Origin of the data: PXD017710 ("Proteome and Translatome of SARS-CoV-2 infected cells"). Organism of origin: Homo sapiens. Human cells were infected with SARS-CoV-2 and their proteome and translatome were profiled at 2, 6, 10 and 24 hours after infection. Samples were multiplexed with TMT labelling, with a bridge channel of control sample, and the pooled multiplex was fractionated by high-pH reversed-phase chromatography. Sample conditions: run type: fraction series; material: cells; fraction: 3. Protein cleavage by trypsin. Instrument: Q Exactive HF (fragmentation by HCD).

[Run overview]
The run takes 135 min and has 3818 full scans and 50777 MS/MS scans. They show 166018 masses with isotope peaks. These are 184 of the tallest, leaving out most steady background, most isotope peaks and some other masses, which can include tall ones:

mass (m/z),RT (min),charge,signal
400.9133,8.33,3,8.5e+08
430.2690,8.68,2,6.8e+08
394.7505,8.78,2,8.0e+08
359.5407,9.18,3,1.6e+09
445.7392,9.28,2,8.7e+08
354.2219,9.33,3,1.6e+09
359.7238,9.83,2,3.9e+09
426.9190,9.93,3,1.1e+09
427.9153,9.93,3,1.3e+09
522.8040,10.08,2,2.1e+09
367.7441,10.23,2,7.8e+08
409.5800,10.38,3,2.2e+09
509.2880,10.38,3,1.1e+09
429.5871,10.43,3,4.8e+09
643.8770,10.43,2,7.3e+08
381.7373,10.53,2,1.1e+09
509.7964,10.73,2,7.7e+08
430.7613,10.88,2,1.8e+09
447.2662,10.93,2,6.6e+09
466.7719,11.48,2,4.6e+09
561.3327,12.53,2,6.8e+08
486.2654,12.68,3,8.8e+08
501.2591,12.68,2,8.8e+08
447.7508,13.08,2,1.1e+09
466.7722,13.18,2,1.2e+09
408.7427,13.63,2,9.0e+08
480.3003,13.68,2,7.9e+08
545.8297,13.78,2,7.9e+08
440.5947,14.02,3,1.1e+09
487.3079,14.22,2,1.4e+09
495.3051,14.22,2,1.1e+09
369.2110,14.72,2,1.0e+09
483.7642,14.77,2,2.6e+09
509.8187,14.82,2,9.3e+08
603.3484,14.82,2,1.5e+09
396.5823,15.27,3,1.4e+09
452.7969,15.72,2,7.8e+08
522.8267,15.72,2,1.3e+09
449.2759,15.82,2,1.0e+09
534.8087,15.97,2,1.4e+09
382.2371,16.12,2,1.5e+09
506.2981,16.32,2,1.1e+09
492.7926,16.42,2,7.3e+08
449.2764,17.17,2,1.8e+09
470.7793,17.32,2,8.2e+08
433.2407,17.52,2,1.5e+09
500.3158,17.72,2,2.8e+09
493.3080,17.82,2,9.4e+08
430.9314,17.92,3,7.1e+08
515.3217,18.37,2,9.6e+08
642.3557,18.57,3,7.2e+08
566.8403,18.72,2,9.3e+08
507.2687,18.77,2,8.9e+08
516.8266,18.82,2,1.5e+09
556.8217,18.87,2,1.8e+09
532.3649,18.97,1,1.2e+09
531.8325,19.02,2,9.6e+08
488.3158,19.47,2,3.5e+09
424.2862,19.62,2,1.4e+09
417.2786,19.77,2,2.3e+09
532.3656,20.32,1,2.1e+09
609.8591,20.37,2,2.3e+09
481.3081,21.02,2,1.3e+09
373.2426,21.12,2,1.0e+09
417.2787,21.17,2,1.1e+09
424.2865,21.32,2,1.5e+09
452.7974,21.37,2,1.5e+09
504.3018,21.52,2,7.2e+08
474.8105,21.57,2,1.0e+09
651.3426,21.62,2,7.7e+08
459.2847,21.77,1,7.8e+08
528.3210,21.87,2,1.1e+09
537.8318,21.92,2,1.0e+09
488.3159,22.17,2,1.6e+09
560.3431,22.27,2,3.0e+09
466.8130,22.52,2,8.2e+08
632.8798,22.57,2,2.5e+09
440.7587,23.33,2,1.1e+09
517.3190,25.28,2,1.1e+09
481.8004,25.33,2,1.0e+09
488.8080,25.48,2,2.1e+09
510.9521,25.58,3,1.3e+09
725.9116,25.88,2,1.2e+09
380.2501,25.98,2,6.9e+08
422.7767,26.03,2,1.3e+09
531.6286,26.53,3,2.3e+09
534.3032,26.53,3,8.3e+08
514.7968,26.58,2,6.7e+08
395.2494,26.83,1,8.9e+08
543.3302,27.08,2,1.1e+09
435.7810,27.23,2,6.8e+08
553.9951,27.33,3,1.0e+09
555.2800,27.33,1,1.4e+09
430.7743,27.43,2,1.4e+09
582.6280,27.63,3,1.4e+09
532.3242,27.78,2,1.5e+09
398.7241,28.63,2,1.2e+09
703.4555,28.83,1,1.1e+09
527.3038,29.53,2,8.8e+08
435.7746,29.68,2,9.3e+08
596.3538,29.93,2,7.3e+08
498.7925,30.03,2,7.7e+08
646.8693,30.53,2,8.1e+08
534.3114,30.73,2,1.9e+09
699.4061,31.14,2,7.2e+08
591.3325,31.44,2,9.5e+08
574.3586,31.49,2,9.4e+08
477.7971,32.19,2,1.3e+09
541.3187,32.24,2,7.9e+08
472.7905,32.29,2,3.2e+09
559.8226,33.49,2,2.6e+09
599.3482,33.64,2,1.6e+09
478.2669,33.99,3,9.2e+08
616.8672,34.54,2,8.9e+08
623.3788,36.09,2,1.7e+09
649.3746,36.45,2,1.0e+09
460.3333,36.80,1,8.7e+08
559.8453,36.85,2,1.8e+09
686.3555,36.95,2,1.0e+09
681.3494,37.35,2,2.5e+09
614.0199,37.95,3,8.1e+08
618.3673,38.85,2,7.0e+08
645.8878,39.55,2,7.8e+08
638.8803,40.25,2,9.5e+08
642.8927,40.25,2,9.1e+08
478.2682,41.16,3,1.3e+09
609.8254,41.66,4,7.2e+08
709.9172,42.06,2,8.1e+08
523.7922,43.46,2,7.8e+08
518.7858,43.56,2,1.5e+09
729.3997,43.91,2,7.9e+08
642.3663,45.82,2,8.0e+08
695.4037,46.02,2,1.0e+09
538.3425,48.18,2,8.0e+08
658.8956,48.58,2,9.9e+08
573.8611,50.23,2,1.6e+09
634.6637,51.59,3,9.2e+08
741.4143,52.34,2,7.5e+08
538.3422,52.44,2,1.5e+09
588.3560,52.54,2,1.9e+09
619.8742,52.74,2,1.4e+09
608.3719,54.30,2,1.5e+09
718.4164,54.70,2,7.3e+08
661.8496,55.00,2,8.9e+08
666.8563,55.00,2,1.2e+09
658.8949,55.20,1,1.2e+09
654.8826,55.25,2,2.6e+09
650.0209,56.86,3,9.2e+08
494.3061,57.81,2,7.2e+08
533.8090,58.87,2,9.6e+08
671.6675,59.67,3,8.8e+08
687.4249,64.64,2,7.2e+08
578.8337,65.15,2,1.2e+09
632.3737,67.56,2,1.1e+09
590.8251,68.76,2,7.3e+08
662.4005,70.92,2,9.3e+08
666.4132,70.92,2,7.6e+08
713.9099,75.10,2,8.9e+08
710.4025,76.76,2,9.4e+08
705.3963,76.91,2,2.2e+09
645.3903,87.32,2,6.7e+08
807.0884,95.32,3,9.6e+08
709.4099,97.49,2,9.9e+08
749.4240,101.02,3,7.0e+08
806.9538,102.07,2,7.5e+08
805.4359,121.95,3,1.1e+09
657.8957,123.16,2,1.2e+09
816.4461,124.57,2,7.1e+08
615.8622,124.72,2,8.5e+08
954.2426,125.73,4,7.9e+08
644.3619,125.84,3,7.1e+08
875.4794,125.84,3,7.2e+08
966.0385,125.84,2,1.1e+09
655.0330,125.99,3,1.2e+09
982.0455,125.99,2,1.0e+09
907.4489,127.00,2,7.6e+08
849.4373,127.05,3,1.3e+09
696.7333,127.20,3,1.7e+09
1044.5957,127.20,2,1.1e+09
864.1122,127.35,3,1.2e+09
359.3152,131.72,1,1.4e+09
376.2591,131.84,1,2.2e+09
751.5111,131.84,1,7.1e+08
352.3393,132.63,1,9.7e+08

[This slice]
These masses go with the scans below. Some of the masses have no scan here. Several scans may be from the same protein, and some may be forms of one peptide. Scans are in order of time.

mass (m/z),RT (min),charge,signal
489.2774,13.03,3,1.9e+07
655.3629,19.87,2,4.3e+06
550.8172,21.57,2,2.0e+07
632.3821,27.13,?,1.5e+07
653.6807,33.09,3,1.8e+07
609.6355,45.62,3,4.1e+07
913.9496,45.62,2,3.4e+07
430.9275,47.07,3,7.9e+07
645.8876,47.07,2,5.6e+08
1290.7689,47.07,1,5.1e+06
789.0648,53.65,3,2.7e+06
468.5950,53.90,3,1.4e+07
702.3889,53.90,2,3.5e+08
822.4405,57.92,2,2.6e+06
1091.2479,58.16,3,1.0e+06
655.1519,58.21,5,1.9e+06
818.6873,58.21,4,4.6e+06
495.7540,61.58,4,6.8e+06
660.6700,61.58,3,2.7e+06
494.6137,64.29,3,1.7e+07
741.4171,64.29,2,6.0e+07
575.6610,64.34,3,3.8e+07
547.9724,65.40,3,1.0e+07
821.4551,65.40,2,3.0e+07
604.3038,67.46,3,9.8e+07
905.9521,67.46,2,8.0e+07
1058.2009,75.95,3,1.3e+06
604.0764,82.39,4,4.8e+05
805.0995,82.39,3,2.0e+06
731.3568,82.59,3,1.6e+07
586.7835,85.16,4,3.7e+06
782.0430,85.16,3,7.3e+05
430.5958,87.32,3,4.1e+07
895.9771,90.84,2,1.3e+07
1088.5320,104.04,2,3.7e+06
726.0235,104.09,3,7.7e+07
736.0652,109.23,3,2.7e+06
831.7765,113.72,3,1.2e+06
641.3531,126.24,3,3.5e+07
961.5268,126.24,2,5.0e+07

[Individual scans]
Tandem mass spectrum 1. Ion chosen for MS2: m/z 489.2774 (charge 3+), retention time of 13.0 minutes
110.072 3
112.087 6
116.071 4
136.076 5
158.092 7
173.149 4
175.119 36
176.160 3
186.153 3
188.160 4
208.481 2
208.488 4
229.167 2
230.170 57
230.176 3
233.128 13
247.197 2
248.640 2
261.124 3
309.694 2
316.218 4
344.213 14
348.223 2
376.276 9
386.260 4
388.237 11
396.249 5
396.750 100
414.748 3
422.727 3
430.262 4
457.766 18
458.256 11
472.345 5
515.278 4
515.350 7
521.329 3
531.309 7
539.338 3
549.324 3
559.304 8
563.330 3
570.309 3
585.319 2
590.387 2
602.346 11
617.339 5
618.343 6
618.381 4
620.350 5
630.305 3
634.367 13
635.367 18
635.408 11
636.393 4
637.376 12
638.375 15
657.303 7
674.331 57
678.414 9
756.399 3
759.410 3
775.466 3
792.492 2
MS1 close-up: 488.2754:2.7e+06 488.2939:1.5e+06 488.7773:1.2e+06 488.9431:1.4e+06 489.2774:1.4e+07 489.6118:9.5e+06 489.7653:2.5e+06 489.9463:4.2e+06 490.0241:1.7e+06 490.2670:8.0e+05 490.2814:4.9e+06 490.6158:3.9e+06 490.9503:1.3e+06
Proposed sequence: [TMT6plex]-NNTDPYK[TMT6plex]R, 99%
Fragment assignments: imm. R-17 at 112.087 | imm. Y at 136.076 | y1-17 at 158.092 | y1 at 175.119 | intact tag at 230.170 | internal-PY-28 at 233.128 | internal-PY at 261.124 | a1 at 316.218 | b1 at 344.213 | y3^2+ at 348.223 | y4-17^2+ at 388.237 | y4^2+ at 396.750 | a2 at 430.262 | b2 at 458.256 | y2-17 at 515.350 | internal-YK[TMT6plex] at 521.329 | a3 at 531.309 | b3 at 559.304 | internal-PYK[TMT6plex] at 618.381 | b4-17 at 657.303 | b4 at 674.331 | y3-17 at 678.414 | y4-17 at 775.466 | y4 at 792.492

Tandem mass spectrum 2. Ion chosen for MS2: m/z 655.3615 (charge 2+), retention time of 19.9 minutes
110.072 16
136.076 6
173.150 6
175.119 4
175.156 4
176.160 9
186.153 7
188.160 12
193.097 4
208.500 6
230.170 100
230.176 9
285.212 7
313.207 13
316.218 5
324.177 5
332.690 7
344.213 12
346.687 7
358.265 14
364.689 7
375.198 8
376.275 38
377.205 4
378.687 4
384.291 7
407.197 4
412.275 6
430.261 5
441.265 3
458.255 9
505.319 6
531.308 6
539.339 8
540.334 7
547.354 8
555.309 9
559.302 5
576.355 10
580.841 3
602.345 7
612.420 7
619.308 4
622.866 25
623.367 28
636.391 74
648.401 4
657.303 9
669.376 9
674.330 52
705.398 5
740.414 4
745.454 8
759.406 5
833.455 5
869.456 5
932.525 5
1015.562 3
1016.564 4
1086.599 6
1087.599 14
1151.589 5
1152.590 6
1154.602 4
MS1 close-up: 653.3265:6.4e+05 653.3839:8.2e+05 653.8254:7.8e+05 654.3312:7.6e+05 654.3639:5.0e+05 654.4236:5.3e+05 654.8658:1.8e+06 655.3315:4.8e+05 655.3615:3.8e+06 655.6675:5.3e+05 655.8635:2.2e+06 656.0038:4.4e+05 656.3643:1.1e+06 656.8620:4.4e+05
Against scan 1, this peptide measures about 156.10 Da lighter. Shared peaks include that scan's b1, b2, b3 and b4. Shifted by that mass: scan 1's y4 to 636.391 (y3 here).
Proposed sequence: [TMT6plex]-NNTDPYK[TMT6plex], 99%
Fragment assignments: imm. Y at 136.076 | intact tag at 230.170 | a1 at 316.218 | b1 at 344.213 | y1-18 at 358.265 | y1 at 376.275 | a2 at 430.261 | b2 at 458.255 | a3 at 531.308 | y2 at 539.339 | b3 at 559.302 | y3 at 636.391 | b4-17 at 657.303 | b4 at 674.330

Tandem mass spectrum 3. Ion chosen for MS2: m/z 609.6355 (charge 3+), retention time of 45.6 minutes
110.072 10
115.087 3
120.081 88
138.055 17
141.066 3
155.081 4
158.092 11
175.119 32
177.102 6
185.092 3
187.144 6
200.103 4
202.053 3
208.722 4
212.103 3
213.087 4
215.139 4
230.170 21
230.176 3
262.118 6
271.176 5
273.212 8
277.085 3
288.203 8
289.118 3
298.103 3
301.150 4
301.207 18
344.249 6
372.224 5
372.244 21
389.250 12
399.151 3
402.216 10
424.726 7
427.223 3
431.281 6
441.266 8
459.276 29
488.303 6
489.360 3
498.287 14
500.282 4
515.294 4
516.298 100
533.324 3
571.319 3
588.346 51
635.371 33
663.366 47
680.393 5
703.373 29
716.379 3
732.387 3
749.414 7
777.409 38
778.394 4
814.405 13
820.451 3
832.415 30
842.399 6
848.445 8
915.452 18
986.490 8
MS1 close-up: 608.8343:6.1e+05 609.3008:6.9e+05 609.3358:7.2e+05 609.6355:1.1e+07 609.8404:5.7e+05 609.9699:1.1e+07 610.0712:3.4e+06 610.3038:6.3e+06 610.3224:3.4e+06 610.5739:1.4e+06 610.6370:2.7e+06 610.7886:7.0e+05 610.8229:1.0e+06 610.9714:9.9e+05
Proposed sequence: [TMT6plex]-AASGFNAM[Oxidation]EDAQTLR, 99%
Fragment assignments: imm. F at 120.081 | y1-17 at 158.092 | y1 at 175.119 | internal-TL-28 at 187.144 | internal-AQ at 200.103 | internal-TL at 215.139 | intact tag at 230.170 | internal-FN at 262.118 | y2-17 at 271.176 | a1 at 273.212 | internal-M[Oxidation]E at 277.085 | y2 at 288.203 | internal-AQT at 301.150 | b1 at 301.207 | a2 at 344.249 | y3-17 at 372.224 | b2 at 372.244 | y3 at 389.250 | a3 at 431.281 | b3-18 at 441.266 | b3 at 459.276 | a4 at 488.303 | b4-18 at 498.287 | y4-17 at 500.282 | b4 at 516.298 | y5-17 at 571.319 | y5 at 588.346 | a5 at 635.371 | b5 at 663.366 | y6 at 703.373 | a6 at 749.414 | b6 at 777.409 | y7-18 at 814.405 | a7 at 820.451 | y7 at 832.415 | b7 at 848.445 | y8-64 at 915.452 | y9-64 at 986.490

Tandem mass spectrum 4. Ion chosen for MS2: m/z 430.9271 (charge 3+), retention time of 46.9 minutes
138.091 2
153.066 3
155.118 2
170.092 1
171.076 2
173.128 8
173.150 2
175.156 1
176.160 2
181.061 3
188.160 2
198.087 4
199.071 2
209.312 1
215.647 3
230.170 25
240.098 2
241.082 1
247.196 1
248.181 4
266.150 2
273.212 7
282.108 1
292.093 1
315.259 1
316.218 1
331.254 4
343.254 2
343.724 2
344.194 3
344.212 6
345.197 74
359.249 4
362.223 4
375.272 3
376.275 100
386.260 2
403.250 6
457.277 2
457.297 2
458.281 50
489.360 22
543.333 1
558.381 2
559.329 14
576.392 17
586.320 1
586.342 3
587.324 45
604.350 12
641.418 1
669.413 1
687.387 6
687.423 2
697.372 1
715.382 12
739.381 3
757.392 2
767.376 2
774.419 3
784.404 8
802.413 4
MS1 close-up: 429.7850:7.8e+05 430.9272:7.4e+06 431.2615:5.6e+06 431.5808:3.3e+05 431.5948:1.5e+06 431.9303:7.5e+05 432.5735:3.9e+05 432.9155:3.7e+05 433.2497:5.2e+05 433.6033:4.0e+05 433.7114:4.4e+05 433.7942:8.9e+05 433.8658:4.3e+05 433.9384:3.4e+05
Proposed sequence: [TMT6plex]-DIEQSIK[TMT6plex], 99%
Fragment assignments: intact tag at 230.170 | y4-18^2+ at 343.724 | y4-17^2+ at 344.212 | b1 at 345.197 | y1-17 at 359.249 | y1 at 376.275 | b2 at 458.281 | y2 at 489.360 | y3-18 at 558.381 | a3 at 559.329 | y3 at 576.392 | b3 at 587.324 | a4 at 687.387 | y4-17 at 687.423 | b4-18 at 697.372 | b4 at 715.382 | a5 at 774.419 | b5-18 at 784.404 | b5 at 802.413

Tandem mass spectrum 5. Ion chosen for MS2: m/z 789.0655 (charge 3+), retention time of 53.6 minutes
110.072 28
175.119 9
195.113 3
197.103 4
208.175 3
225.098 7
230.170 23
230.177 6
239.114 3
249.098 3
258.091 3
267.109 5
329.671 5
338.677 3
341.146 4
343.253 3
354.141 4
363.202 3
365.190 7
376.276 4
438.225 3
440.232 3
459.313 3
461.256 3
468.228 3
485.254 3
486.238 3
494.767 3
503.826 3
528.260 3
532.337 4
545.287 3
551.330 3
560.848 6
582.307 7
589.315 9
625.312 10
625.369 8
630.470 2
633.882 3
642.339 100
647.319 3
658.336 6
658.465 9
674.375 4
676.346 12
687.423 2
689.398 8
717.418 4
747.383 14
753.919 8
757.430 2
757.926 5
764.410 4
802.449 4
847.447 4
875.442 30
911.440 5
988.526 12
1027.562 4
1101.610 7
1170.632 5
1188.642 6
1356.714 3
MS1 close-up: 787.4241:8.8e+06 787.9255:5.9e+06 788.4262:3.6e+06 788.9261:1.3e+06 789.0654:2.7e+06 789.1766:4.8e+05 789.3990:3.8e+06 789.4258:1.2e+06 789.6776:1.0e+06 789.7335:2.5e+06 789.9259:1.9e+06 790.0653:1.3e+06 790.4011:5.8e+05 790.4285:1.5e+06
Proposed sequence: [TMT6plex]-SSGQSAQLLSHEPGDPPC[Carbamidomethyl]LR, 99%
Fragment assignments: imm. H at 110.072 | y1 at 175.119 | internal-PP at 195.113 | internal-SH-28 at 197.103 | internal-SH at 225.098 | intact tag at 230.170 | internal-HE-28 at 239.114 | internal-HE-18 at 249.098 | internal-PC[Carbamidomethyl] at 258.091 | internal-HE at 267.109 | internal-SHE at 354.141 | b3 at 461.256 | internal-PPC[Carbamidomethyl]L at 468.228 | y4-17 at 528.260 | y4 at 545.287 | b4 at 589.315 | y5-17 at 625.312 | y5 at 642.339 | b5-18 at 658.336 | b5 at 676.346 | b6 at 747.383 | a7 at 847.447 | b7 at 875.442 | y8 at 911.440 | b8 at 988.526 | b9 at 1101.610 | b10-18 at 1170.632 | b10 at 1188.642

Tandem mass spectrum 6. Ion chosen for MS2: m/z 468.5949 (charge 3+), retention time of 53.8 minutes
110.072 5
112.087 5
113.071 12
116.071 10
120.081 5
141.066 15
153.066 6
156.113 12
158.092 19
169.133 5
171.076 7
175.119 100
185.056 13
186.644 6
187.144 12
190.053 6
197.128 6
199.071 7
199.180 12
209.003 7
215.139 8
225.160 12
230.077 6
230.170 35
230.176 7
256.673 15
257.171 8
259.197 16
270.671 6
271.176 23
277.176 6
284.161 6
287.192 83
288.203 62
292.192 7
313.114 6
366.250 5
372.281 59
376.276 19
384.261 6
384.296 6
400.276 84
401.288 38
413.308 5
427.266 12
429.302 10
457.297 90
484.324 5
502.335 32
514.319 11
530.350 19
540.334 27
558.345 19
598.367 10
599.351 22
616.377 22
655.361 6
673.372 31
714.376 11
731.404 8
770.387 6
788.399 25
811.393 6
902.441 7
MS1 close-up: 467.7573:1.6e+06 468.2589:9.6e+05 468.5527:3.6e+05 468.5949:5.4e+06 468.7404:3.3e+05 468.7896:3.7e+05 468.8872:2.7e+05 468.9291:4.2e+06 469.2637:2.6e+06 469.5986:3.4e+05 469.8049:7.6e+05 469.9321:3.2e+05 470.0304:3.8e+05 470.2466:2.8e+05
Proposed sequence: [TMT6plex]-GLGTDDNTLIR, 99%
Fragment assignments: imm. R-17 at 112.087 | y1-17 at 158.092 | y1 at 175.119 | internal-TL-28 at 187.144 | internal-TL-18 at 197.128 | internal-TL at 215.139 | internal-DN at 230.077 | intact tag at 230.170 | a1 at 259.197 | y2-17 at 271.176 | b1 at 287.192 | y2 at 288.203 | a2 at 372.281 | y3-17 at 384.261 | b2 at 400.276 | y3 at 401.288 | a3 at 429.302 | b3 at 457.297 | y4-18 at 484.324 | y4 at 502.335 | a4 at 530.350 | b4-18 at 540.334 | b4 at 558.345 | y5-18 at 598.367 | y5-17 at 599.351 | y5 at 616.377 | b5-18 at 655.361 | b5 at 673.372 | y6-17 at 714.376 | y6 at 731.404 | b6-18 at 770.387 | b6 at 788.399 | b7 at 902.441

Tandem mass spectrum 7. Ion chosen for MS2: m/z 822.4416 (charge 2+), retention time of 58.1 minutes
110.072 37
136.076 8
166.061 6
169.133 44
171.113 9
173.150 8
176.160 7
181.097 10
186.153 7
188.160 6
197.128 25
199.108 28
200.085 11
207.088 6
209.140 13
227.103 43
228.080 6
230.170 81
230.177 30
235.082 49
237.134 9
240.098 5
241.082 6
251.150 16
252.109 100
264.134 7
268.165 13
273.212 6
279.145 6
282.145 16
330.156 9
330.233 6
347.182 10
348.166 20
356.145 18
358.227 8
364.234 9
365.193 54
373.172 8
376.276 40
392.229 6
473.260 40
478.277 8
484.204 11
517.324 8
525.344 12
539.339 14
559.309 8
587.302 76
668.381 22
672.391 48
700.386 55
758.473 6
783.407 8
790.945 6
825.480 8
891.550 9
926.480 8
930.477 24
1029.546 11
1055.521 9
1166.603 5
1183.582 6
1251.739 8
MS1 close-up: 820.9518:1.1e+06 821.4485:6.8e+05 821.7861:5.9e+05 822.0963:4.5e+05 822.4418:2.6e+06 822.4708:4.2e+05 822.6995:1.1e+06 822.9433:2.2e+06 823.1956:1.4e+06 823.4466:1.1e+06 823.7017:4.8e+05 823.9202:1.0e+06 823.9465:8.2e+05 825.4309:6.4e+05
Proposed sequence: NHLLHVFDEYK[TMT6plex], 99%
Fragment assignments: imm. H at 110.072 | imm. Y at 136.076 | intact tag at 230.170 | b2-17 at 235.082 | b2 at 252.109 | b3-18 at 347.182 | b3-17 at 348.166 | internal-HLL at 364.234 | b3 at 365.193 | y1 at 376.276 | b4 at 478.277 | y2 at 539.339 | y3 at 668.381 | y4 at 783.407 | y5 at 930.477 | y6 at 1029.546 | y7 at 1166.603

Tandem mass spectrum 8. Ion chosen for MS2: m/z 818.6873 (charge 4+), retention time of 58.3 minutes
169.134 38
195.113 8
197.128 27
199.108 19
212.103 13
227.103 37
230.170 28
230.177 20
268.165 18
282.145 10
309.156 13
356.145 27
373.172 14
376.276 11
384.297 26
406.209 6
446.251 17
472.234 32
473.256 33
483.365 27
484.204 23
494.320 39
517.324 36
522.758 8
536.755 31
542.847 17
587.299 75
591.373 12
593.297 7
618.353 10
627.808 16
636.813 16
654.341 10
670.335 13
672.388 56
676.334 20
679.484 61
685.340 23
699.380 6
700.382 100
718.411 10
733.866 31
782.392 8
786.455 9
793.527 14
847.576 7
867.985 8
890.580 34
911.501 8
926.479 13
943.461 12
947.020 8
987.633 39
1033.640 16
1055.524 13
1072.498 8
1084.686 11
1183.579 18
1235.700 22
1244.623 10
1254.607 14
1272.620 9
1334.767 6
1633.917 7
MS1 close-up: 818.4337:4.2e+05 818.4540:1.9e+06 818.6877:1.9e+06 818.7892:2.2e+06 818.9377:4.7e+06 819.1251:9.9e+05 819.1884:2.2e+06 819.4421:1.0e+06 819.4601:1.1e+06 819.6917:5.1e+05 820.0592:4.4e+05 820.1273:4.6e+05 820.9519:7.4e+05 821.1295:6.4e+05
Proposed sequence: [TMT6plex]-AGDNIPEEQPVASTPTTVSDGENK[TMT6plex]K[TMT6plex], 99%
Fragment assignments: intact tag at 230.170 | internal-PVA at 268.165 | internal-PEE at 356.145 | y1 at 376.276 | b3 at 473.256 | internal-PEEQ at 484.204 | y5^2+ at 517.324 | b4 at 587.299 | y7^2+ at 618.353 | a5 at 672.388 | b5 at 700.382 | y9^2+ at 718.411 | y3 at 847.576 | y12^2+ at 867.985 | y13^2+ at 911.501 | b7 at 926.479 | y14^2+ at 947.020 | y5 at 1033.640 | b8 at 1055.524 | b9 at 1183.579 | y7 at 1235.700 | y8 at 1334.767 | y11 at 1633.917

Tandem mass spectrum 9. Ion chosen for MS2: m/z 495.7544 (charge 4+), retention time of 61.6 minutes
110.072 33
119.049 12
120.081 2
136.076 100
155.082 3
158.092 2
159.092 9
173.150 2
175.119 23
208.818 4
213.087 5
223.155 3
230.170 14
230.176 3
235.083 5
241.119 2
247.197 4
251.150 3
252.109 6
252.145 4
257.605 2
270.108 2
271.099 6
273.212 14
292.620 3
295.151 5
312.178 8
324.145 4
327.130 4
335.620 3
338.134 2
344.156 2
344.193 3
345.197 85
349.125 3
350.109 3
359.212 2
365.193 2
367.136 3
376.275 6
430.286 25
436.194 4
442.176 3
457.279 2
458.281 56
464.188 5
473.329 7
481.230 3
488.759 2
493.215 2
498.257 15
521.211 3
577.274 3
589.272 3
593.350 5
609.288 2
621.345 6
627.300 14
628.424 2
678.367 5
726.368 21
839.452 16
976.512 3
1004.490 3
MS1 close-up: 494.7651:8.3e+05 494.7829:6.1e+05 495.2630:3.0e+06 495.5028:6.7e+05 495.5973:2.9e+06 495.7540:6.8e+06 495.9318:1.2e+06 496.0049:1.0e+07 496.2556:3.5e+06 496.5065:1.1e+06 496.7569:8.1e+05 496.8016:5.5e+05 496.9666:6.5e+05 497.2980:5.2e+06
Proposed sequence: [TMT6plex]-DLYGPDNHLVEWHR, 99%
Fragment assignments: imm. H at 110.072 | imm. Y at 136.076 | internal-GP at 155.082 | y1-17 at 158.092 | imm. W at 159.092 | y1 at 175.119 | internal-PD at 213.087 | internal-HL-28 at 223.155 | intact tag at 230.170 | y3-17^2+ at 241.119 | internal-HL at 251.150 | internal-NH at 252.109 | internal-GPD at 270.108 | y2-17 at 295.151 | y2 at 312.178 | internal-WH at 324.145 | internal-PDN at 327.130 | b1 at 345.197 | internal-NHL at 365.193 | internal-DNH at 367.136 | a2 at 430.286 | b2 at 458.281 | internal-PDNH at 464.188 | y3-17 at 481.230 | y7^2+ at 488.759 | y3 at 498.257 | internal-PDNHL at 577.274 | a3 at 593.350 | y4-18 at 609.288 | b3 at 621.345 | y4 at 627.300 | b4 at 678.367 | y5 at 726.368 | y6 at 839.452 | y7 at 976.512 | b7 at 1004.490

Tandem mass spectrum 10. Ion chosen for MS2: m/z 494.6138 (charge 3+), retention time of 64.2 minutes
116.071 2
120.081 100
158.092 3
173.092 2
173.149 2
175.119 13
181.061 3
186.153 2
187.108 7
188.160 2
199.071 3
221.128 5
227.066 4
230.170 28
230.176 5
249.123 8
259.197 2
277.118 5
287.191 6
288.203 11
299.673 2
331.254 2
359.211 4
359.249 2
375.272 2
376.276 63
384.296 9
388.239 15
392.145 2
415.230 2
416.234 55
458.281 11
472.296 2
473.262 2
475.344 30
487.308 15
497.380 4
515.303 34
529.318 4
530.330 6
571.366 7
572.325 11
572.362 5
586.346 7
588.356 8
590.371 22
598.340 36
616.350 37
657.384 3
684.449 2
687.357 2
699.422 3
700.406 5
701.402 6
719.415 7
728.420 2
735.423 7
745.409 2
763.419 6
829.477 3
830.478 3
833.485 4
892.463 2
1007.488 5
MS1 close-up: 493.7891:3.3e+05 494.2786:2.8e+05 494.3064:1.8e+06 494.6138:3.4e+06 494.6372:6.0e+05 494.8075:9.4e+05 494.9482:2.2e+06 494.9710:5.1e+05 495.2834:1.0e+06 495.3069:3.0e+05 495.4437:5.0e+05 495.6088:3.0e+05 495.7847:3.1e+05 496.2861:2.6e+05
Proposed sequence: [TMT6plex]-GEVTFEDVK[TMT6plex], 99%
Fragment assignments: imm. F at 120.081 | internal-TF-28 at 221.128 | intact tag at 230.170 | internal-TF at 249.123 | a1 at 259.197 | internal-FE at 277.118 | b1 at 287.191 | y1-17 at 359.249 | y1 at 376.276 | a2 at 388.239 | internal-FED at 392.145 | b2 at 416.234 | y2 at 475.344 | a3 at 487.308 | b3 at 515.303 | y3-18 at 572.362 | a4 at 588.356 | y3 at 590.371 | b4-18 at 598.340 | b4 at 616.350 | y4-18 at 701.402 | y4 at 719.415 | a5 at 735.423 | b5-18 at 745.409 | b5 at 763.419 | b6 at 892.463 | b7 at 1007.488

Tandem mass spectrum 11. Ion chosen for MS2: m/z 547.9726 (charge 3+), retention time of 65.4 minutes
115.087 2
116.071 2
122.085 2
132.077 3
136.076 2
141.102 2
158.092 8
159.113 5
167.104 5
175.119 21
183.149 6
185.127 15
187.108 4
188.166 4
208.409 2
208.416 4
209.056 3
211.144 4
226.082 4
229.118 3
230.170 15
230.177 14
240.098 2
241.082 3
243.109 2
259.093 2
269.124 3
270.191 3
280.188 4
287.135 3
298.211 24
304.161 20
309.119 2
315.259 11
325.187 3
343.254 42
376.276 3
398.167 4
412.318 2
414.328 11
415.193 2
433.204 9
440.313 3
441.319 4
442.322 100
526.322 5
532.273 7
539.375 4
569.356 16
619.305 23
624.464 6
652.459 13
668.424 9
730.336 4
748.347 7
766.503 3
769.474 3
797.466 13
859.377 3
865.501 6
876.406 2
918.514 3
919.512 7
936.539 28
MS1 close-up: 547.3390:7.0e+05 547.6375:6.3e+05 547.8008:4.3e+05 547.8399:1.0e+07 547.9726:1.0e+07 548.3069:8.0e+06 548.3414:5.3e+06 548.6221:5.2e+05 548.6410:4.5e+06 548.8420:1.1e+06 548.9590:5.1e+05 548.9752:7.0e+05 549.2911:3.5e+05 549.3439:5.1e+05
Proposed sequence: [TMT6plex]-LVPLNQESVEER, 99%
Fragment assignments: y1-17 at 158.092 | internal-SV-28 at 159.113 | y1 at 175.119 | internal-PL-28 at 183.149 | internal-SV at 187.108 | internal-PL at 211.144 | internal-VE at 229.118 | intact tag at 230.170 | internal-EE-18 at 241.082 | internal-NQ at 243.109 | internal-EE at 259.093 | y2-17 at 287.135 | y2 at 304.161 | a1 at 315.259 | internal-PLN at 325.187 | b1 at 343.254 | a2 at 414.328 | y3-18 at 415.193 | y3 at 433.204 | b2 at 442.322 | y4 at 532.273 | b3 at 539.375 | y5 at 619.305 | a4 at 624.464 | b4 at 652.459 | y6-18 at 730.336 | y6 at 748.347 | b5 at 766.503 | y7-17 at 859.377 | y7 at 876.406

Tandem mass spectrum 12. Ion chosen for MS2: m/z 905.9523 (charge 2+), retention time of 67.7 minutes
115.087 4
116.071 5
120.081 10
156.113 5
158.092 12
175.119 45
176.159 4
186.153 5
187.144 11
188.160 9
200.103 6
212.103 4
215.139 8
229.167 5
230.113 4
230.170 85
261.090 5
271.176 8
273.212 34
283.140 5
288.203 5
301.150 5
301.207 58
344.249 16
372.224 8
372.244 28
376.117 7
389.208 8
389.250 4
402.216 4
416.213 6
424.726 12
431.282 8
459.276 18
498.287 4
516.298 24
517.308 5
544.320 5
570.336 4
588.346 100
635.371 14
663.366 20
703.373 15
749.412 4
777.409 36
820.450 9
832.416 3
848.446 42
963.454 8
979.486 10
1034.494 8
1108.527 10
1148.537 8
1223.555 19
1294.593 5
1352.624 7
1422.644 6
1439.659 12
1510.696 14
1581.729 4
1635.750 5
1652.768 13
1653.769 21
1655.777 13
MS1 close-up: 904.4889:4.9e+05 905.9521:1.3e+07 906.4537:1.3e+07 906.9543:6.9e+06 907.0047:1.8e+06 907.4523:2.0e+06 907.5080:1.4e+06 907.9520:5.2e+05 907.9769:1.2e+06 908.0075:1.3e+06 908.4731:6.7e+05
Relative to scan 3, this peptide measures about 15.99 Da lighter. Shared peaks include that scan's b6, b7, y1, y2, y3, y5, y6 and y7.
Proposed sequence: [TMT6plex]-AASGFNAMEDAQTLR, 99%
Fragment assignments: imm. F at 120.081 | y1-17 at 158.092 | y1 at 175.119 | internal-TL-28 at 187.144 | internal-AQ at 200.103 | internal-QT-18 at 212.103 | internal-TL at 215.139 | internal-QT at 230.113 | intact tag at 230.170 | internal-ME at 261.090 | y2-17 at 271.176 | a1 at 273.212 | internal-AQT-18 at 283.140 | y2 at 288.203 | internal-AQT at 301.150 | b1 at 301.207 | a2 at 344.249 | y3-17 at 372.224 | b2 at 372.244 | internal-MED at 376.117 | y3 at 389.250 | a3 at 431.282 | b3 at 459.276 | b4-18 at 498.287 | b4 at 516.298 | y4 at 517.308 | y5-18 at 570.336 | y5 at 588.346 | a5 at 635.371 | b5 at 663.366 | y6 at 703.373 | a6 at 749.412 | b6 at 777.409 | a7 at 820.450 | y7 at 832.416 | b7 at 848.446 | y8 at 963.454 | b8 at 979.486 | y9 at 1034.494 | b9 at 1108.527 | y10 at 1148.537 | b10 at 1223.555 | b11 at 1294.593 | y12 at 1352.624 | b12 at 1422.644 | y13 at 1439.659 | y14 at 1510.696

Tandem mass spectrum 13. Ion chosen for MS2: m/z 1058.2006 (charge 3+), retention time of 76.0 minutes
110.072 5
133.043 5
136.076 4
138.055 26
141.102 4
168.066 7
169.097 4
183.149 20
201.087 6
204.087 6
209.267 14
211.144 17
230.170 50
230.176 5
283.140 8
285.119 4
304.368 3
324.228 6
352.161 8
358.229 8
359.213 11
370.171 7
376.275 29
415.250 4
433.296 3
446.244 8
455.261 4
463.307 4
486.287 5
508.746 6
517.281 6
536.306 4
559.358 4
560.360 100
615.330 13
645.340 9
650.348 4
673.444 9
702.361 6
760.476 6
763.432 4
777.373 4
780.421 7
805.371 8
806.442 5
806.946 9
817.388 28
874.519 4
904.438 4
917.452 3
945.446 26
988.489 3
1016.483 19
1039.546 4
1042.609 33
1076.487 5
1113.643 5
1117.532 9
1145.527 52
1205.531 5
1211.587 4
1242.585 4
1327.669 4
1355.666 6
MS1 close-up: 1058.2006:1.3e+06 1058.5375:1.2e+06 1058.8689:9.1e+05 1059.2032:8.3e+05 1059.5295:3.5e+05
Proposed sequence: [TMT6plex]-QGAESDQAEPIIC[Carbamidomethyl]SSGAEAPANSLPSK[TMT6plex], 99%
Fragment assignments: imm. C(cam) at 133.043 | internal-AP-28 at 141.102 | internal-AP at 169.097 | internal-PI-28 at 183.149 | internal-AE at 201.087 | internal-PI at 211.144 | intact tag at 230.170 | internal-PAN at 283.140 | internal-PII at 324.228 | b1 at 358.229 | internal-PANS at 370.171 | y1 at 376.275 | b2 at 415.250 | y2 at 463.307 | b3 at 486.287 | y3 at 560.360 | b4 at 615.330 | y4 at 673.444 | b5 at 702.361 | y5 at 760.476 | b6 at 817.388 | y6 at 874.519 | a7 at 917.452 | b7 at 945.446 | a8 at 988.489 | b8 at 1016.483 | y8 at 1042.609 | y9 at 1113.643 | a9 at 1117.532 | b9 at 1145.527 | b10 at 1242.585 | a11 at 1327.669 | b11 at 1355.666

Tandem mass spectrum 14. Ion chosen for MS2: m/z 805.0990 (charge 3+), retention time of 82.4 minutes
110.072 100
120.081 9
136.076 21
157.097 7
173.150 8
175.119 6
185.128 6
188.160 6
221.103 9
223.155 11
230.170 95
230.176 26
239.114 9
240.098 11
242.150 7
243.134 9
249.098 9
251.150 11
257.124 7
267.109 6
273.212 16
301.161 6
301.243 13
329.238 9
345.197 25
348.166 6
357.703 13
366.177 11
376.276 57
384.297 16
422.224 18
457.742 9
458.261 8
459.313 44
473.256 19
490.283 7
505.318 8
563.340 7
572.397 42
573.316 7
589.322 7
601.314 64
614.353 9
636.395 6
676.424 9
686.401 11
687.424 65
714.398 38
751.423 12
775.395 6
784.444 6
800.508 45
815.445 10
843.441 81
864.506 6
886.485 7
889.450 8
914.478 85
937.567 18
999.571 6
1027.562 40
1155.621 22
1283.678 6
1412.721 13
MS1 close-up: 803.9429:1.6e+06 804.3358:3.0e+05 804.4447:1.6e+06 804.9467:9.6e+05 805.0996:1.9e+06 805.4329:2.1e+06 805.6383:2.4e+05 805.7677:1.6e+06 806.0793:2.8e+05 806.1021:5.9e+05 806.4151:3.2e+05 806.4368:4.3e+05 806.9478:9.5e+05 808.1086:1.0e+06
Proposed sequence: [TMT6plex]-DQQLEALQQEHLDLM[Oxidation]K[TMT6plex], 99%
Fragment assignments: imm. H at 110.072 | internal-AL at 185.128 | internal-HL-28 at 223.155 | intact tag at 230.170 | internal-EH-28 at 239.114 | internal-QL at 242.150 | internal-LE at 243.134 | internal-EH-18 at 249.098 | internal-HL at 251.150 | internal-QQ at 257.124 | internal-EH at 267.109 | b1 at 345.197 | internal-HLD at 366.177 | y1 at 376.276 | y2-64 at 459.313 | b2 at 473.256 | y3-64 at 572.397 | a3 at 573.316 | b3 at 601.314 | y3 at 636.395 | a4 at 686.401 | y4-64 at 687.424 | b4 at 714.398 | y4 at 751.423 | b11^2+ at 775.395 | y5-64 at 800.508 | a5 at 815.445 | b5 at 843.441 | y5 at 864.506 | a6 at 886.485 | b13^2+ at 889.450 | b6 at 914.478 | y6-64 at 937.567 | a7 at 999.571 | b7 at 1027.562 | b8 at 1155.621 | b9 at 1283.678 | b10 at 1412.721

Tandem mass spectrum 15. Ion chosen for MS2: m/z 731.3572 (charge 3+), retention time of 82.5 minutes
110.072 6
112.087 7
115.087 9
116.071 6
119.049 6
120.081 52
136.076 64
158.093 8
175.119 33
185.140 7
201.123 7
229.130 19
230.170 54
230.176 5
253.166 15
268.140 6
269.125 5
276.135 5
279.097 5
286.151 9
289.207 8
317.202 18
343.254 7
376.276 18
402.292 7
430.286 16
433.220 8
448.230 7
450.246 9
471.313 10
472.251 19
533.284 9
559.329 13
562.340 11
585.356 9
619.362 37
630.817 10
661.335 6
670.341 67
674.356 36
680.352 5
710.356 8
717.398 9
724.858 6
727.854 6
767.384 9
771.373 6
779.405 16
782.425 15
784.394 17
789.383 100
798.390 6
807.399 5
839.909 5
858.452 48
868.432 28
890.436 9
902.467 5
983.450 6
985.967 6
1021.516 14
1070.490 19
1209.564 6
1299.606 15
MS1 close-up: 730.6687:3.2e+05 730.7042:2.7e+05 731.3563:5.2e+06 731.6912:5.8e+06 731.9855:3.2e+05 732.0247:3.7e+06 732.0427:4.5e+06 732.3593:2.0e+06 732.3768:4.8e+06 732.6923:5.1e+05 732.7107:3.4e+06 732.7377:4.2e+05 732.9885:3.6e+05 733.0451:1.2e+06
Proposed sequence: [TMT6plex]-SLEDDIRSDTSFM[Oxidation]FQR, 99%
Fragment assignments: imm. R-17 at 112.087 | imm. F at 120.081 | y1-17 at 158.093 | y1 at 175.119 | intact tag at 230.170 | y2-17 at 286.151 | a1 at 289.207 | b1 at 317.202 | a2 at 402.292 | b2 at 430.286 | y3-17 at 433.220 | y3 at 450.246 | internal-DIRS at 472.251 | y4-64 at 533.284 | b3 at 559.329 | b9^2+ at 630.817 | b4 at 674.356 | y5-64 at 680.352 | b11^2+ at 724.858 | y6-64 at 767.384 | b5-18 at 771.373 | b5 at 789.383 | b12^2+ at 798.390 | y7-64 at 868.432 | b6 at 902.467 | y9-64 at 1070.490

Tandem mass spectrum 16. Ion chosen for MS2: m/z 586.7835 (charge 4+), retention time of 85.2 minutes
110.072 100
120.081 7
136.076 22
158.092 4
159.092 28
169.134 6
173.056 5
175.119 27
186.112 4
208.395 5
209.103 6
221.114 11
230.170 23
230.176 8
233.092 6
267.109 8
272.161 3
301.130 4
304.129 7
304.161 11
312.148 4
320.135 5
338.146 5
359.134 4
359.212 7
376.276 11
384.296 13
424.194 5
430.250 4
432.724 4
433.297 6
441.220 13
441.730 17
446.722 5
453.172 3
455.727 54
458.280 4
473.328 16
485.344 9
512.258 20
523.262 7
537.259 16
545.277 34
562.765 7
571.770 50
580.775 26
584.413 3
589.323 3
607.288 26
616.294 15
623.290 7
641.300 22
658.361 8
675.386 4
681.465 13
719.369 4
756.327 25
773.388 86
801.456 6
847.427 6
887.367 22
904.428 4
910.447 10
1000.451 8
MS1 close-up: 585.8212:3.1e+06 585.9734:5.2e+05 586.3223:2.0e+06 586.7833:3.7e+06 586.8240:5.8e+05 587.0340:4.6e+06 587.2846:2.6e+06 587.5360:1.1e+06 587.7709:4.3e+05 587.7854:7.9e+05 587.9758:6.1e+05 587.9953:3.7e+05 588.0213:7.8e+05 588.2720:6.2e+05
Proposed sequence: [TMT6plex]-EADLDHYSAIIMDEAHER, 99%
Fragment assignments: imm. H at 110.072 | imm. Y at 136.076 | y1-17 at 158.092 | y1 at 175.119 | internal-AH at 209.103 | y3^2+ at 221.114 | intact tag at 230.170 | internal-HE at 267.109 | internal-SAI at 272.161 | internal-HY at 301.130 | y2 at 304.161 | y5-18^2+ at 312.148 | internal-EAH-18 at 320.135 | internal-EAH at 338.146 | b1 at 359.212 | y3-17 at 424.194 | b2 at 430.250 | y3 at 441.220 | b6-18^2+ at 446.722 | internal-DEAH at 453.172 | b6^2+ at 455.727 | y4 at 512.258 | b7^2+ at 537.259 | b3 at 545.277 | b8-18^2+ at 571.770 | b8^2+ at 580.775 | b9-18^2+ at 607.288 | b9^2+ at 616.294 | y5-18 at 623.290 | y5 at 641.300 | b4 at 658.361 | y6 at 756.327 | b5 at 773.388 | y7 at 887.367 | b6 at 910.447 | y8 at 1000.451

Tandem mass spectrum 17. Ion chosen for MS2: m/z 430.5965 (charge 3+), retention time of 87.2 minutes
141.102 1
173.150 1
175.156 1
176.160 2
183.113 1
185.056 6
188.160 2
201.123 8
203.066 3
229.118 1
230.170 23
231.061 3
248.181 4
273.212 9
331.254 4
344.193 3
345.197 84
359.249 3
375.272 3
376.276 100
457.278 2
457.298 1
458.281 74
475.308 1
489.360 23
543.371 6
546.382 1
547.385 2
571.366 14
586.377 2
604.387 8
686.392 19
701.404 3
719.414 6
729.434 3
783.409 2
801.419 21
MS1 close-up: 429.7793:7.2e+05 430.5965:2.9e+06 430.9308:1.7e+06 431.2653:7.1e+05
Proposed sequence: [TMT6plex]-DLIDDLK[TMT6plex], 50%; else [TMT6plex]-DLLDDLK[TMT6plex], 50%
I/L variants: identical fragment masses.
Fragment assignments under the best match: internal-ID-28 at 201.123 | internal-DD-28 at 203.066 | internal-ID at 229.118 | intact tag at 230.170 | internal-DD at 231.061 | b1 at 345.197 | y1-17 at 359.249 | y1 at 376.276 | b2 at 458.281 | y2 at 489.360 | a3 at 543.371 | b3 at 571.366 | y3-18 at 586.377 | y3 at 604.387 | b4 at 686.392 | y4-18 at 701.404 | y4 at 719.414 | b5-18 at 783.409 | b5 at 801.419

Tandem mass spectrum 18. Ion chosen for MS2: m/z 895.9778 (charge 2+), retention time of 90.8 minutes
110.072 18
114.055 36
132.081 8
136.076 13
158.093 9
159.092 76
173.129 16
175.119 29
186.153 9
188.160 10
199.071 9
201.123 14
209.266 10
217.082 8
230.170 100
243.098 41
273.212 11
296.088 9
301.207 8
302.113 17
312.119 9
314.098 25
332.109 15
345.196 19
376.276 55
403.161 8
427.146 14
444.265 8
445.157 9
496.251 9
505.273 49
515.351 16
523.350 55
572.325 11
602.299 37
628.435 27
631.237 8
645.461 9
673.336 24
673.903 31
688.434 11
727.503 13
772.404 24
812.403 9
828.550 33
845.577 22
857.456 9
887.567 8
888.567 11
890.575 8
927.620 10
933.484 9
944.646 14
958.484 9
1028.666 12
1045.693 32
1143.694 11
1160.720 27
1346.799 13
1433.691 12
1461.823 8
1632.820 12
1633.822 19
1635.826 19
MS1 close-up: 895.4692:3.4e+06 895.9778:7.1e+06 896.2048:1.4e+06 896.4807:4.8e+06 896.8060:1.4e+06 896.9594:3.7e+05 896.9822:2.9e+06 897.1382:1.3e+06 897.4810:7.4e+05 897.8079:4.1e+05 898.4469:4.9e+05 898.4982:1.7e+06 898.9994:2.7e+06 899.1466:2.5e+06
Proposed sequence: [Acetyl]-AESDWDTVTVLRK[TMT6plex], 99%
Fragment assignments: b1 at 114.055 | imm. W at 159.092 | internal-TV-28 at 173.129 | internal-ES-18 at 199.071 | internal-TV at 201.123 | internal-ES at 217.082 | intact tag at 230.170 | b2 at 243.098 | internal-DW at 302.113 | b3-18 at 312.119 | internal-ESD-18 at 314.098 | internal-ESD at 332.109 | y1 at 376.276 | internal-WDT at 403.161 | b4-18 at 427.146 | b4 at 445.157 | y2-17 at 515.351 | y7^2+ at 523.350 | y3-17 at 628.435 | b5 at 631.237 | y3 at 645.461 | y9^2+ at 673.903 | y4-17 at 727.503 | y5-17 at 828.550 | y5 at 845.577 | y6-17 at 927.620 | y6 at 944.646 | y7-17 at 1028.666 | y7 at 1045.693 | y8-17 at 1143.694 | y8 at 1160.720 | y9 at 1346.799 | y10 at 1461.823

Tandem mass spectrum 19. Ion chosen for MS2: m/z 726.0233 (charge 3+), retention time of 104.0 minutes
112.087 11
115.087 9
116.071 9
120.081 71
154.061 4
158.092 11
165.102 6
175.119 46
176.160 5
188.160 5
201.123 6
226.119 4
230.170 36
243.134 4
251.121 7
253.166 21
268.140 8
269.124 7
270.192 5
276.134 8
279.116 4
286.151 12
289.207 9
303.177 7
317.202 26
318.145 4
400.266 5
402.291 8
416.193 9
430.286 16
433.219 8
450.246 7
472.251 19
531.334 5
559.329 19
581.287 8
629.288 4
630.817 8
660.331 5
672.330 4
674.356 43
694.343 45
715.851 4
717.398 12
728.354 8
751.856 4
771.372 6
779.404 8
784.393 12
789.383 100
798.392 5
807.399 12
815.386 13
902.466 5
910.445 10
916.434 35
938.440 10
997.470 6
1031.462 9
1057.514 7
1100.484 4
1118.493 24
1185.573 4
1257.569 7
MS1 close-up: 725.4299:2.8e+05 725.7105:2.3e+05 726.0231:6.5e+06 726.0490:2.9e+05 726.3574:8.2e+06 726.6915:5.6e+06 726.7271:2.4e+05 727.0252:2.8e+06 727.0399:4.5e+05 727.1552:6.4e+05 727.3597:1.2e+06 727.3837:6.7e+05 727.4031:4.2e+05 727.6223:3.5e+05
Against scan 15, this peptide measures about 16.00 Da lighter. Recurring here: that scan's b3, b4, b5, b6, b9^2+, b12^2+, y1 and y3.
Proposed sequence: [TMT6plex]-SLEDDIRSDTSFMFQR, 99%
Fragment assignments: imm. R-17 at 112.087 | imm. F at 120.081 | y1-17 at 158.092 | y1 at 175.119 | intact tag at 230.170 | internal-LE at 243.134 | internal-FM-28 at 251.121 | internal-IR at 270.192 | internal-FQ at 276.134 | internal-FM at 279.116 | y2-17 at 286.151 | a1 at 289.207 | y2 at 303.177 | b1 at 317.202 | a2 at 402.291 | b2 at 430.286 | y3-17 at 433.219 | y3 at 450.246 | internal-DIRS at 472.251 | a3 at 531.334 | b3 at 559.329 | y4 at 581.287 | y10-17^2+ at 629.288 | b9^2+ at 630.817 | b10-18^2+ at 672.330 | b4 at 674.356 | y11^2+ at 694.343 | b11-18^2+ at 715.851 | y5 at 728.354 | y12^2+ at 751.856 | b5-18 at 771.372 | b5 at 789.383 | b12^2+ at 798.392 | y6 at 815.386 | b6 at 902.466 | y7 at 916.434 | y8 at 1031.462 | y9-18 at 1100.484 | y9 at 1118.493 | y10-17 at 1257.569

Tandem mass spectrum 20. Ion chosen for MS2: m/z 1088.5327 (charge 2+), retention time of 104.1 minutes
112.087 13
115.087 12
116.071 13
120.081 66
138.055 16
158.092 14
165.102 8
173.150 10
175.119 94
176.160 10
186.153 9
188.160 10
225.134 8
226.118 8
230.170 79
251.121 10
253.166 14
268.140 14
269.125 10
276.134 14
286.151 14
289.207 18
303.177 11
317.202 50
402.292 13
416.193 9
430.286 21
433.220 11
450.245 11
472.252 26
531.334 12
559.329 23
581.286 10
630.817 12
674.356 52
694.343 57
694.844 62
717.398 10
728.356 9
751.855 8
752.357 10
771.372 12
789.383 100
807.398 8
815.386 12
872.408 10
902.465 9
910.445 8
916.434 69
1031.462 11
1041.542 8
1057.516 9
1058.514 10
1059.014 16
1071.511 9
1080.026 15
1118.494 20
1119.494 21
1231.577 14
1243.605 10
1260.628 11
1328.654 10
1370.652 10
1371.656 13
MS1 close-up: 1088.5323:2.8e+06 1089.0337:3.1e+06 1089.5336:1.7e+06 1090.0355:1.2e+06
The same neutral mass as scan 19, at another charge and at about the same time. The peaks in common include scan 19's y4, y5, y6, y7, y8, y9, y11^2+ and y12^2+.
Proposed sequence: [TMT6plex]-SLEDDIRSDTSFMFQR, 99%
Fragment assignments: imm. R-17 at 112.087 | imm. F at 120.081 | y1-17 at 158.092 | y1 at 175.119 | intact tag at 230.170 | internal-FQ at 276.134 | y2-17 at 286.151 | a1 at 289.207 | y2 at 303.177 | b1 at 317.202 | a2 at 402.292 | b2 at 430.286 | y3-17 at 433.220 | y3 at 450.245 | internal-DIRS at 472.252 | a3 at 531.334 | b3 at 559.329 | y4 at 581.286 | b9^2+ at 630.817 | b4 at 674.356 | y11^2+ at 694.343 | y11^2+ M+1 at 694.844 | y5 at 728.356 | y12^2+ at 751.855 | y12^2+ M+1 at 752.357 | b5-18 at 771.372 | b5 at 789.383 | y6 at 815.386 | b6 at 902.465 | y7 at 916.434 | y8 at 1031.462 | b7-17 at 1041.542 | precursor-17^2+ at 1080.026 | y9 at 1118.494 | y9 M+1 at 1119.494 | b9-17 at 1243.605 | b9 at 1260.628 | y11-17 at 1370.652 | y11-17 M+1 at 1371.656

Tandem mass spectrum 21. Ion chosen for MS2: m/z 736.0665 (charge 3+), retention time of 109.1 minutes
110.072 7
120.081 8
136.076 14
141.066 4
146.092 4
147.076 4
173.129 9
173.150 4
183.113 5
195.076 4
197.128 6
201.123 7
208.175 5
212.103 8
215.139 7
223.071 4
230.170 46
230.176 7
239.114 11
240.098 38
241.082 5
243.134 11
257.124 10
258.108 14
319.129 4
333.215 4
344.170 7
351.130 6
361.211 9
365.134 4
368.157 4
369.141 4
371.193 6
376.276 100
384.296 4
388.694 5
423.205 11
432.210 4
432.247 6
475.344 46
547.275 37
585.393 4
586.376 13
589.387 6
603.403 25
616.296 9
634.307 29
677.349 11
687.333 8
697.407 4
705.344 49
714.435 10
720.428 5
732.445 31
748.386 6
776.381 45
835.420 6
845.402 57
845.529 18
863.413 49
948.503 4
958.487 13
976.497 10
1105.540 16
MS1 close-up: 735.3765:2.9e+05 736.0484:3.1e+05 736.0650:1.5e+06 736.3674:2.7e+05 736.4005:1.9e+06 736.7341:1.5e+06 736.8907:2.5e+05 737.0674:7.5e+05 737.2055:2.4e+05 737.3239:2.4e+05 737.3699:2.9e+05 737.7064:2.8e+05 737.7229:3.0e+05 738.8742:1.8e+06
Proposed sequence: [TMT6plex]-MADSAASLEQQLEQVK[TMT6plex], 99%
Fragment assignments: internal-SL-28 at 173.129 | internal-SL-18 at 183.113 | internal-SL at 201.123 | internal-LE-28 at 215.139 | intact tag at 230.170 | internal-EQ-18 at 240.098 | internal-LE at 243.134 | internal-QQ at 257.124 | internal-EQ at 258.108 | a1 at 333.215 | b1 at 361.211 | internal-LEQ at 371.193 | y1 at 376.276 | b2 at 432.247 | y2 at 475.344 | b3 at 547.275 | y3-18 at 585.393 | y3-17 at 586.376 | y3 at 603.403 | b4-18 at 616.296 | b4 at 634.307 | a5 at 677.349 | b5-18 at 687.333 | b5 at 705.344 | y4-18 at 714.435 | y4 at 732.445 | a6 at 748.386 | b6 at 776.381 | a7 at 835.420 | b7-18 at 845.402 | y5 at 845.529 | b7 at 863.413 | a8 at 948.503 | b8-18 at 958.487 | b8 at 976.497 | b9 at 1105.540

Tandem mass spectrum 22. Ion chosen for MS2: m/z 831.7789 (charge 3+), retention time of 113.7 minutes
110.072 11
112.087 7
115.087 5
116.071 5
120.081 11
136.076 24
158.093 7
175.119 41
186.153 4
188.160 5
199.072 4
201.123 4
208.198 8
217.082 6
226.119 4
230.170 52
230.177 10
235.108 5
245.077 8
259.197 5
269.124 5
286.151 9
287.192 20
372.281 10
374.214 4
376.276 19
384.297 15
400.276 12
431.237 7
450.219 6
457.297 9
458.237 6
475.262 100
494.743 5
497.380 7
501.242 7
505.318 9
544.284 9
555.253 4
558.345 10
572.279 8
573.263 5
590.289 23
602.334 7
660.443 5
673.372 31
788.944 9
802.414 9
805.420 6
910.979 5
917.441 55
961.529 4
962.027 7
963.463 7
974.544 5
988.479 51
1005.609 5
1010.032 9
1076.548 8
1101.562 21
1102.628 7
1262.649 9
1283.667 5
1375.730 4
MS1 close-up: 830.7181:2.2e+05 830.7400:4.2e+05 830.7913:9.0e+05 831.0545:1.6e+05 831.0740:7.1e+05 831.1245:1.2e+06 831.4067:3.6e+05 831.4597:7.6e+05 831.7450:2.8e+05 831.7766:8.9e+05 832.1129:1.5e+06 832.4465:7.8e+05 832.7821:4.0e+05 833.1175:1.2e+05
Proposed sequence: [TMT6plex]-GLGTDEDAIISVLAYRN[Deamidated]TAQR, 99%
Fragment assignments: imm. R-17 at 112.087 | imm. Y at 136.076 | y1-17 at 158.093 | y1 at 175.119 | internal-TD-18 at 199.072 | internal-IS at 201.123 | internal-TD at 217.082 | intact tag at 230.170 | internal-AY at 235.108 | internal-DE at 245.077 | a1 at 259.197 | y2-17 at 286.151 | b1 at 287.192 | a2 at 372.281 | y3 at 374.214 | b2 at 400.276 | b3 at 457.297 | y4-17 at 458.237 | y4 at 475.262 | b4 at 558.345 | y5-18 at 572.279 | y5-17 at 573.263 | y5 at 590.289 | b5 at 673.372 | y14^2+ at 788.944 | b6 at 802.414 | y16^2+ at 910.979 | b7 at 917.441 | y8-17 at 963.463 | b8 at 988.479 | b17^2+ at 1010.032 | y9-17 at 1076.548 | b9 at 1101.562 | y11-17 at 1262.649 | b11-18 at 1283.667 | y12-17 at 1375.730

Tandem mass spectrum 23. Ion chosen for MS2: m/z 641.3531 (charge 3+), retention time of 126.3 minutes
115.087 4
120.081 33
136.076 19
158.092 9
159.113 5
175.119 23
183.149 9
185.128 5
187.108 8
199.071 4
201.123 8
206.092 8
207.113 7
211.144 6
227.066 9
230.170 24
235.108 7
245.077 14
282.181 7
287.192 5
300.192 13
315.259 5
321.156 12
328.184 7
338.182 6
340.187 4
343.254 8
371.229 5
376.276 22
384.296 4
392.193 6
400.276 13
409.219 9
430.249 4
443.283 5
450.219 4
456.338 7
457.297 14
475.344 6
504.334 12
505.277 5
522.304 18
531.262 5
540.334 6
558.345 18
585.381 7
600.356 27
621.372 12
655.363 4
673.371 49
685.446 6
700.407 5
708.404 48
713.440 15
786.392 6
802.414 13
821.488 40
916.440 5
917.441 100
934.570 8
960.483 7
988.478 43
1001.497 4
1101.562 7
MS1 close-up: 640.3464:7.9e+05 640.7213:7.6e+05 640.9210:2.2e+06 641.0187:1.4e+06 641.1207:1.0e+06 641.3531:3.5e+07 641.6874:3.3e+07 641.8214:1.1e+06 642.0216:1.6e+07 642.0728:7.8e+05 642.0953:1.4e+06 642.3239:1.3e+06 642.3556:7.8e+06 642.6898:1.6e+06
Compared with scan 22, the neutral mass is about 571.28 Da lighter. Shared peaks include scan 22's b3, b4, b5, b6, b7, b8, b9 and y1.
Proposed sequence: [TMT6plex]-GLGTDEDAIISVLAYR, 99%
Fragment assignments: imm. Y at 136.076 | y1-17 at 158.092 | internal-SV-28 at 159.113 | y1 at 175.119 | internal-AI at 185.128 | internal-SV at 187.108 | internal-IS at 201.123 | internal-AY-28 at 207.113 | internal-DE-18 at 227.066 | intact tag at 230.170 | internal-AY at 235.108 | internal-DE at 245.077 | internal-ISV-18 at 282.181 | b1 at 287.192 | internal-ISV at 300.192 | y2-17 at 321.156 | y2 at 338.182 | internal-SVLA at 371.229 | y3-17 at 392.193 | b2 at 400.276 | y3 at 409.219 | b3 at 457.297 | y4-17 at 505.277 | y4 at 522.304 | b4-18 at 540.334 | b4 at 558.345 | y5 at 621.372 | b5-18 at 655.363 | b5 at 673.371 | y6 at 708.404 | b6 at 802.414 | y7 at 821.488 | b7 at 917.441 | y8 at 934.570 | a8 at 960.483 | b8 at 988.478 | b9 at 1101.562

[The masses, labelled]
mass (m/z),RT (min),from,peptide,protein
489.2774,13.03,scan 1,[TMT6plex]-NNTDPYK[TMT6plex]R,NUP93
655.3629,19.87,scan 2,[TMT6plex]-NNTDPYK[TMT6plex],NUP93
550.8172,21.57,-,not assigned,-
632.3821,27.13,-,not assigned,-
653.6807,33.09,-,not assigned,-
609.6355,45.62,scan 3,[TMT6plex]-AASGFNAM[Oxidation]EDAQTLR,ANXA4
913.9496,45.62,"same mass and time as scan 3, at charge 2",[TMT6plex]-AASGFNAM[Oxidation]EDAQTLR,ANXA4
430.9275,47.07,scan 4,[TMT6plex]-DIEQSIK[TMT6plex],ANXA4
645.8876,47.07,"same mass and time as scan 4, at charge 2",[TMT6plex]-DIEQSIK[TMT6plex],ANXA4
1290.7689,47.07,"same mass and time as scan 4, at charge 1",[TMT6plex]-DIEQSIK[TMT6plex],ANXA4
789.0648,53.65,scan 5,[TMT6plex]-SSGQSAQLLSHEPGDPPC[Carbamidomethyl]LR,NUP93
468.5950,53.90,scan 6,[TMT6plex]-GLGTDDNTLIR,ANXA4
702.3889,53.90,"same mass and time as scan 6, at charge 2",[TMT6plex]-GLGTDDNTLIR,ANXA4
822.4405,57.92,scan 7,NHLLHVFDEYK[TMT6plex],ANXA4
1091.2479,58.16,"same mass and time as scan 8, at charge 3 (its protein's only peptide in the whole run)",[TMT6plex]-AGDNIPEEQPVASTPTTVSDGENK[TMT6plex]K[TMT6plex],TMX2 (rests on one peptide)
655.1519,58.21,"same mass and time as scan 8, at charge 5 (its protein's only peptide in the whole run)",[TMT6plex]-AGDNIPEEQPVASTPTTVSDGENK[TMT6plex]K[TMT6plex],TMX2 (rests on one peptide)
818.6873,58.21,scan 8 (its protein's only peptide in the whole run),[TMT6plex]-AGDNIPEEQPVASTPTTVSDGENK[TMT6plex]K[TMT6plex],TMX2 (rests on one peptide)
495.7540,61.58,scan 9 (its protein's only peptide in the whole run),[TMT6plex]-DLYGPDNHLVEWHR,SMARCD1 (or a close relative) (rests on one peptide)
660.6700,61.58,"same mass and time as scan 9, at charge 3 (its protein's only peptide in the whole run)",[TMT6plex]-DLYGPDNHLVEWHR,SMARCD1 (or a close relative) (rests on one peptide)
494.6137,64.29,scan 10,[TMT6plex]-GEVTFEDVK[TMT6plex],SLC25A13
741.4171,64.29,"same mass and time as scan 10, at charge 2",[TMT6plex]-GEVTFEDVK[TMT6plex],SLC25A13
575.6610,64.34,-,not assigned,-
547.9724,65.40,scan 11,[TMT6plex]-LVPLNQESVEER,NUP93
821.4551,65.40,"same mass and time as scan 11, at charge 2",[TMT6plex]-LVPLNQESVEER,NUP93
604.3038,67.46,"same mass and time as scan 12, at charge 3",[TMT6plex]-AASGFNAMEDAQTLR,ANXA4
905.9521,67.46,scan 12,[TMT6plex]-AASGFNAMEDAQTLR,ANXA4
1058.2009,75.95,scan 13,[TMT6plex]-QGAESDQAEPIIC[Carbamidomethyl]SSGAEAPANSLPSK[TMT6plex],MAVS
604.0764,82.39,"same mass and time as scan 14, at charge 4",[TMT6plex]-DQQLEALQQEHLDLM[Oxidation]K[TMT6plex],GOLGA3
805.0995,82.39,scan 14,[TMT6plex]-DQQLEALQQEHLDLM[Oxidation]K[TMT6plex],GOLGA3
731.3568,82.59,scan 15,[TMT6plex]-SLEDDIRSDTSFM[Oxidation]FQR,ANXA4
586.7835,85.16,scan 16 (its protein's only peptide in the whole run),[TMT6plex]-EADLDHYSAIIMDEAHER,DHX38 (rests on one peptide)
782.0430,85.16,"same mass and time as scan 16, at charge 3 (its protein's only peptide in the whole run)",[TMT6plex]-EADLDHYSAIIMDEAHER,DHX38 (rests on one peptide)
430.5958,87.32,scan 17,[TMT6plex]-DLIDDLK[TMT6plex] (I or L uncertain),ANXA4 (or a close relative)
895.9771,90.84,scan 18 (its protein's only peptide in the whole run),[Acetyl]-AESDWDTVTVLRK[TMT6plex],EDF1 (rests on one peptide)
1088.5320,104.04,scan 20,[TMT6plex]-SLEDDIRSDTSFMFQR,ANXA4
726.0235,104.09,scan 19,[TMT6plex]-SLEDDIRSDTSFMFQR,ANXA4
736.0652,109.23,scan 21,[TMT6plex]-MADSAASLEQQLEQVK[TMT6plex],GOLGA3
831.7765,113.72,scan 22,[TMT6plex]-GLGTDEDAIISVLAYRN[Deamidated]TAQR,ANXA4
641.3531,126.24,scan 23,[TMT6plex]-GLGTDEDAIISVLAYR,ANXA4
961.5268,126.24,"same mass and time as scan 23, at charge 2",[TMT6plex]-GLGTDEDAIISVLAYR,ANXA4

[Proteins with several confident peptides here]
- Scans 1, 2, 5 and 11: 4 peptides of Nuclear pore complex protein Nup93 (NUP93, Q8N1F7). These scans cover residues 381-388, 505-524 and 719-730 of its 819 residues.
- Scans 3, 4, 6, 7, 12, 15, 17, 19, 20, 22 and 23: 8 peptides of Annexin A4 (ANXA4, P09525). These scans cover residues 10-24, 29-49, 63-69, 135-150, 203-213, 219-225 and 260-270 of its 319 residues. 1 of the peptides could also come from a close relative.
- Scans 14 and 21: 2 peptides of Golgin subfamily A member 3 (GOLGA3, Q08378). These scans cover residues 687-702 and 709-724 of its 1498 residues.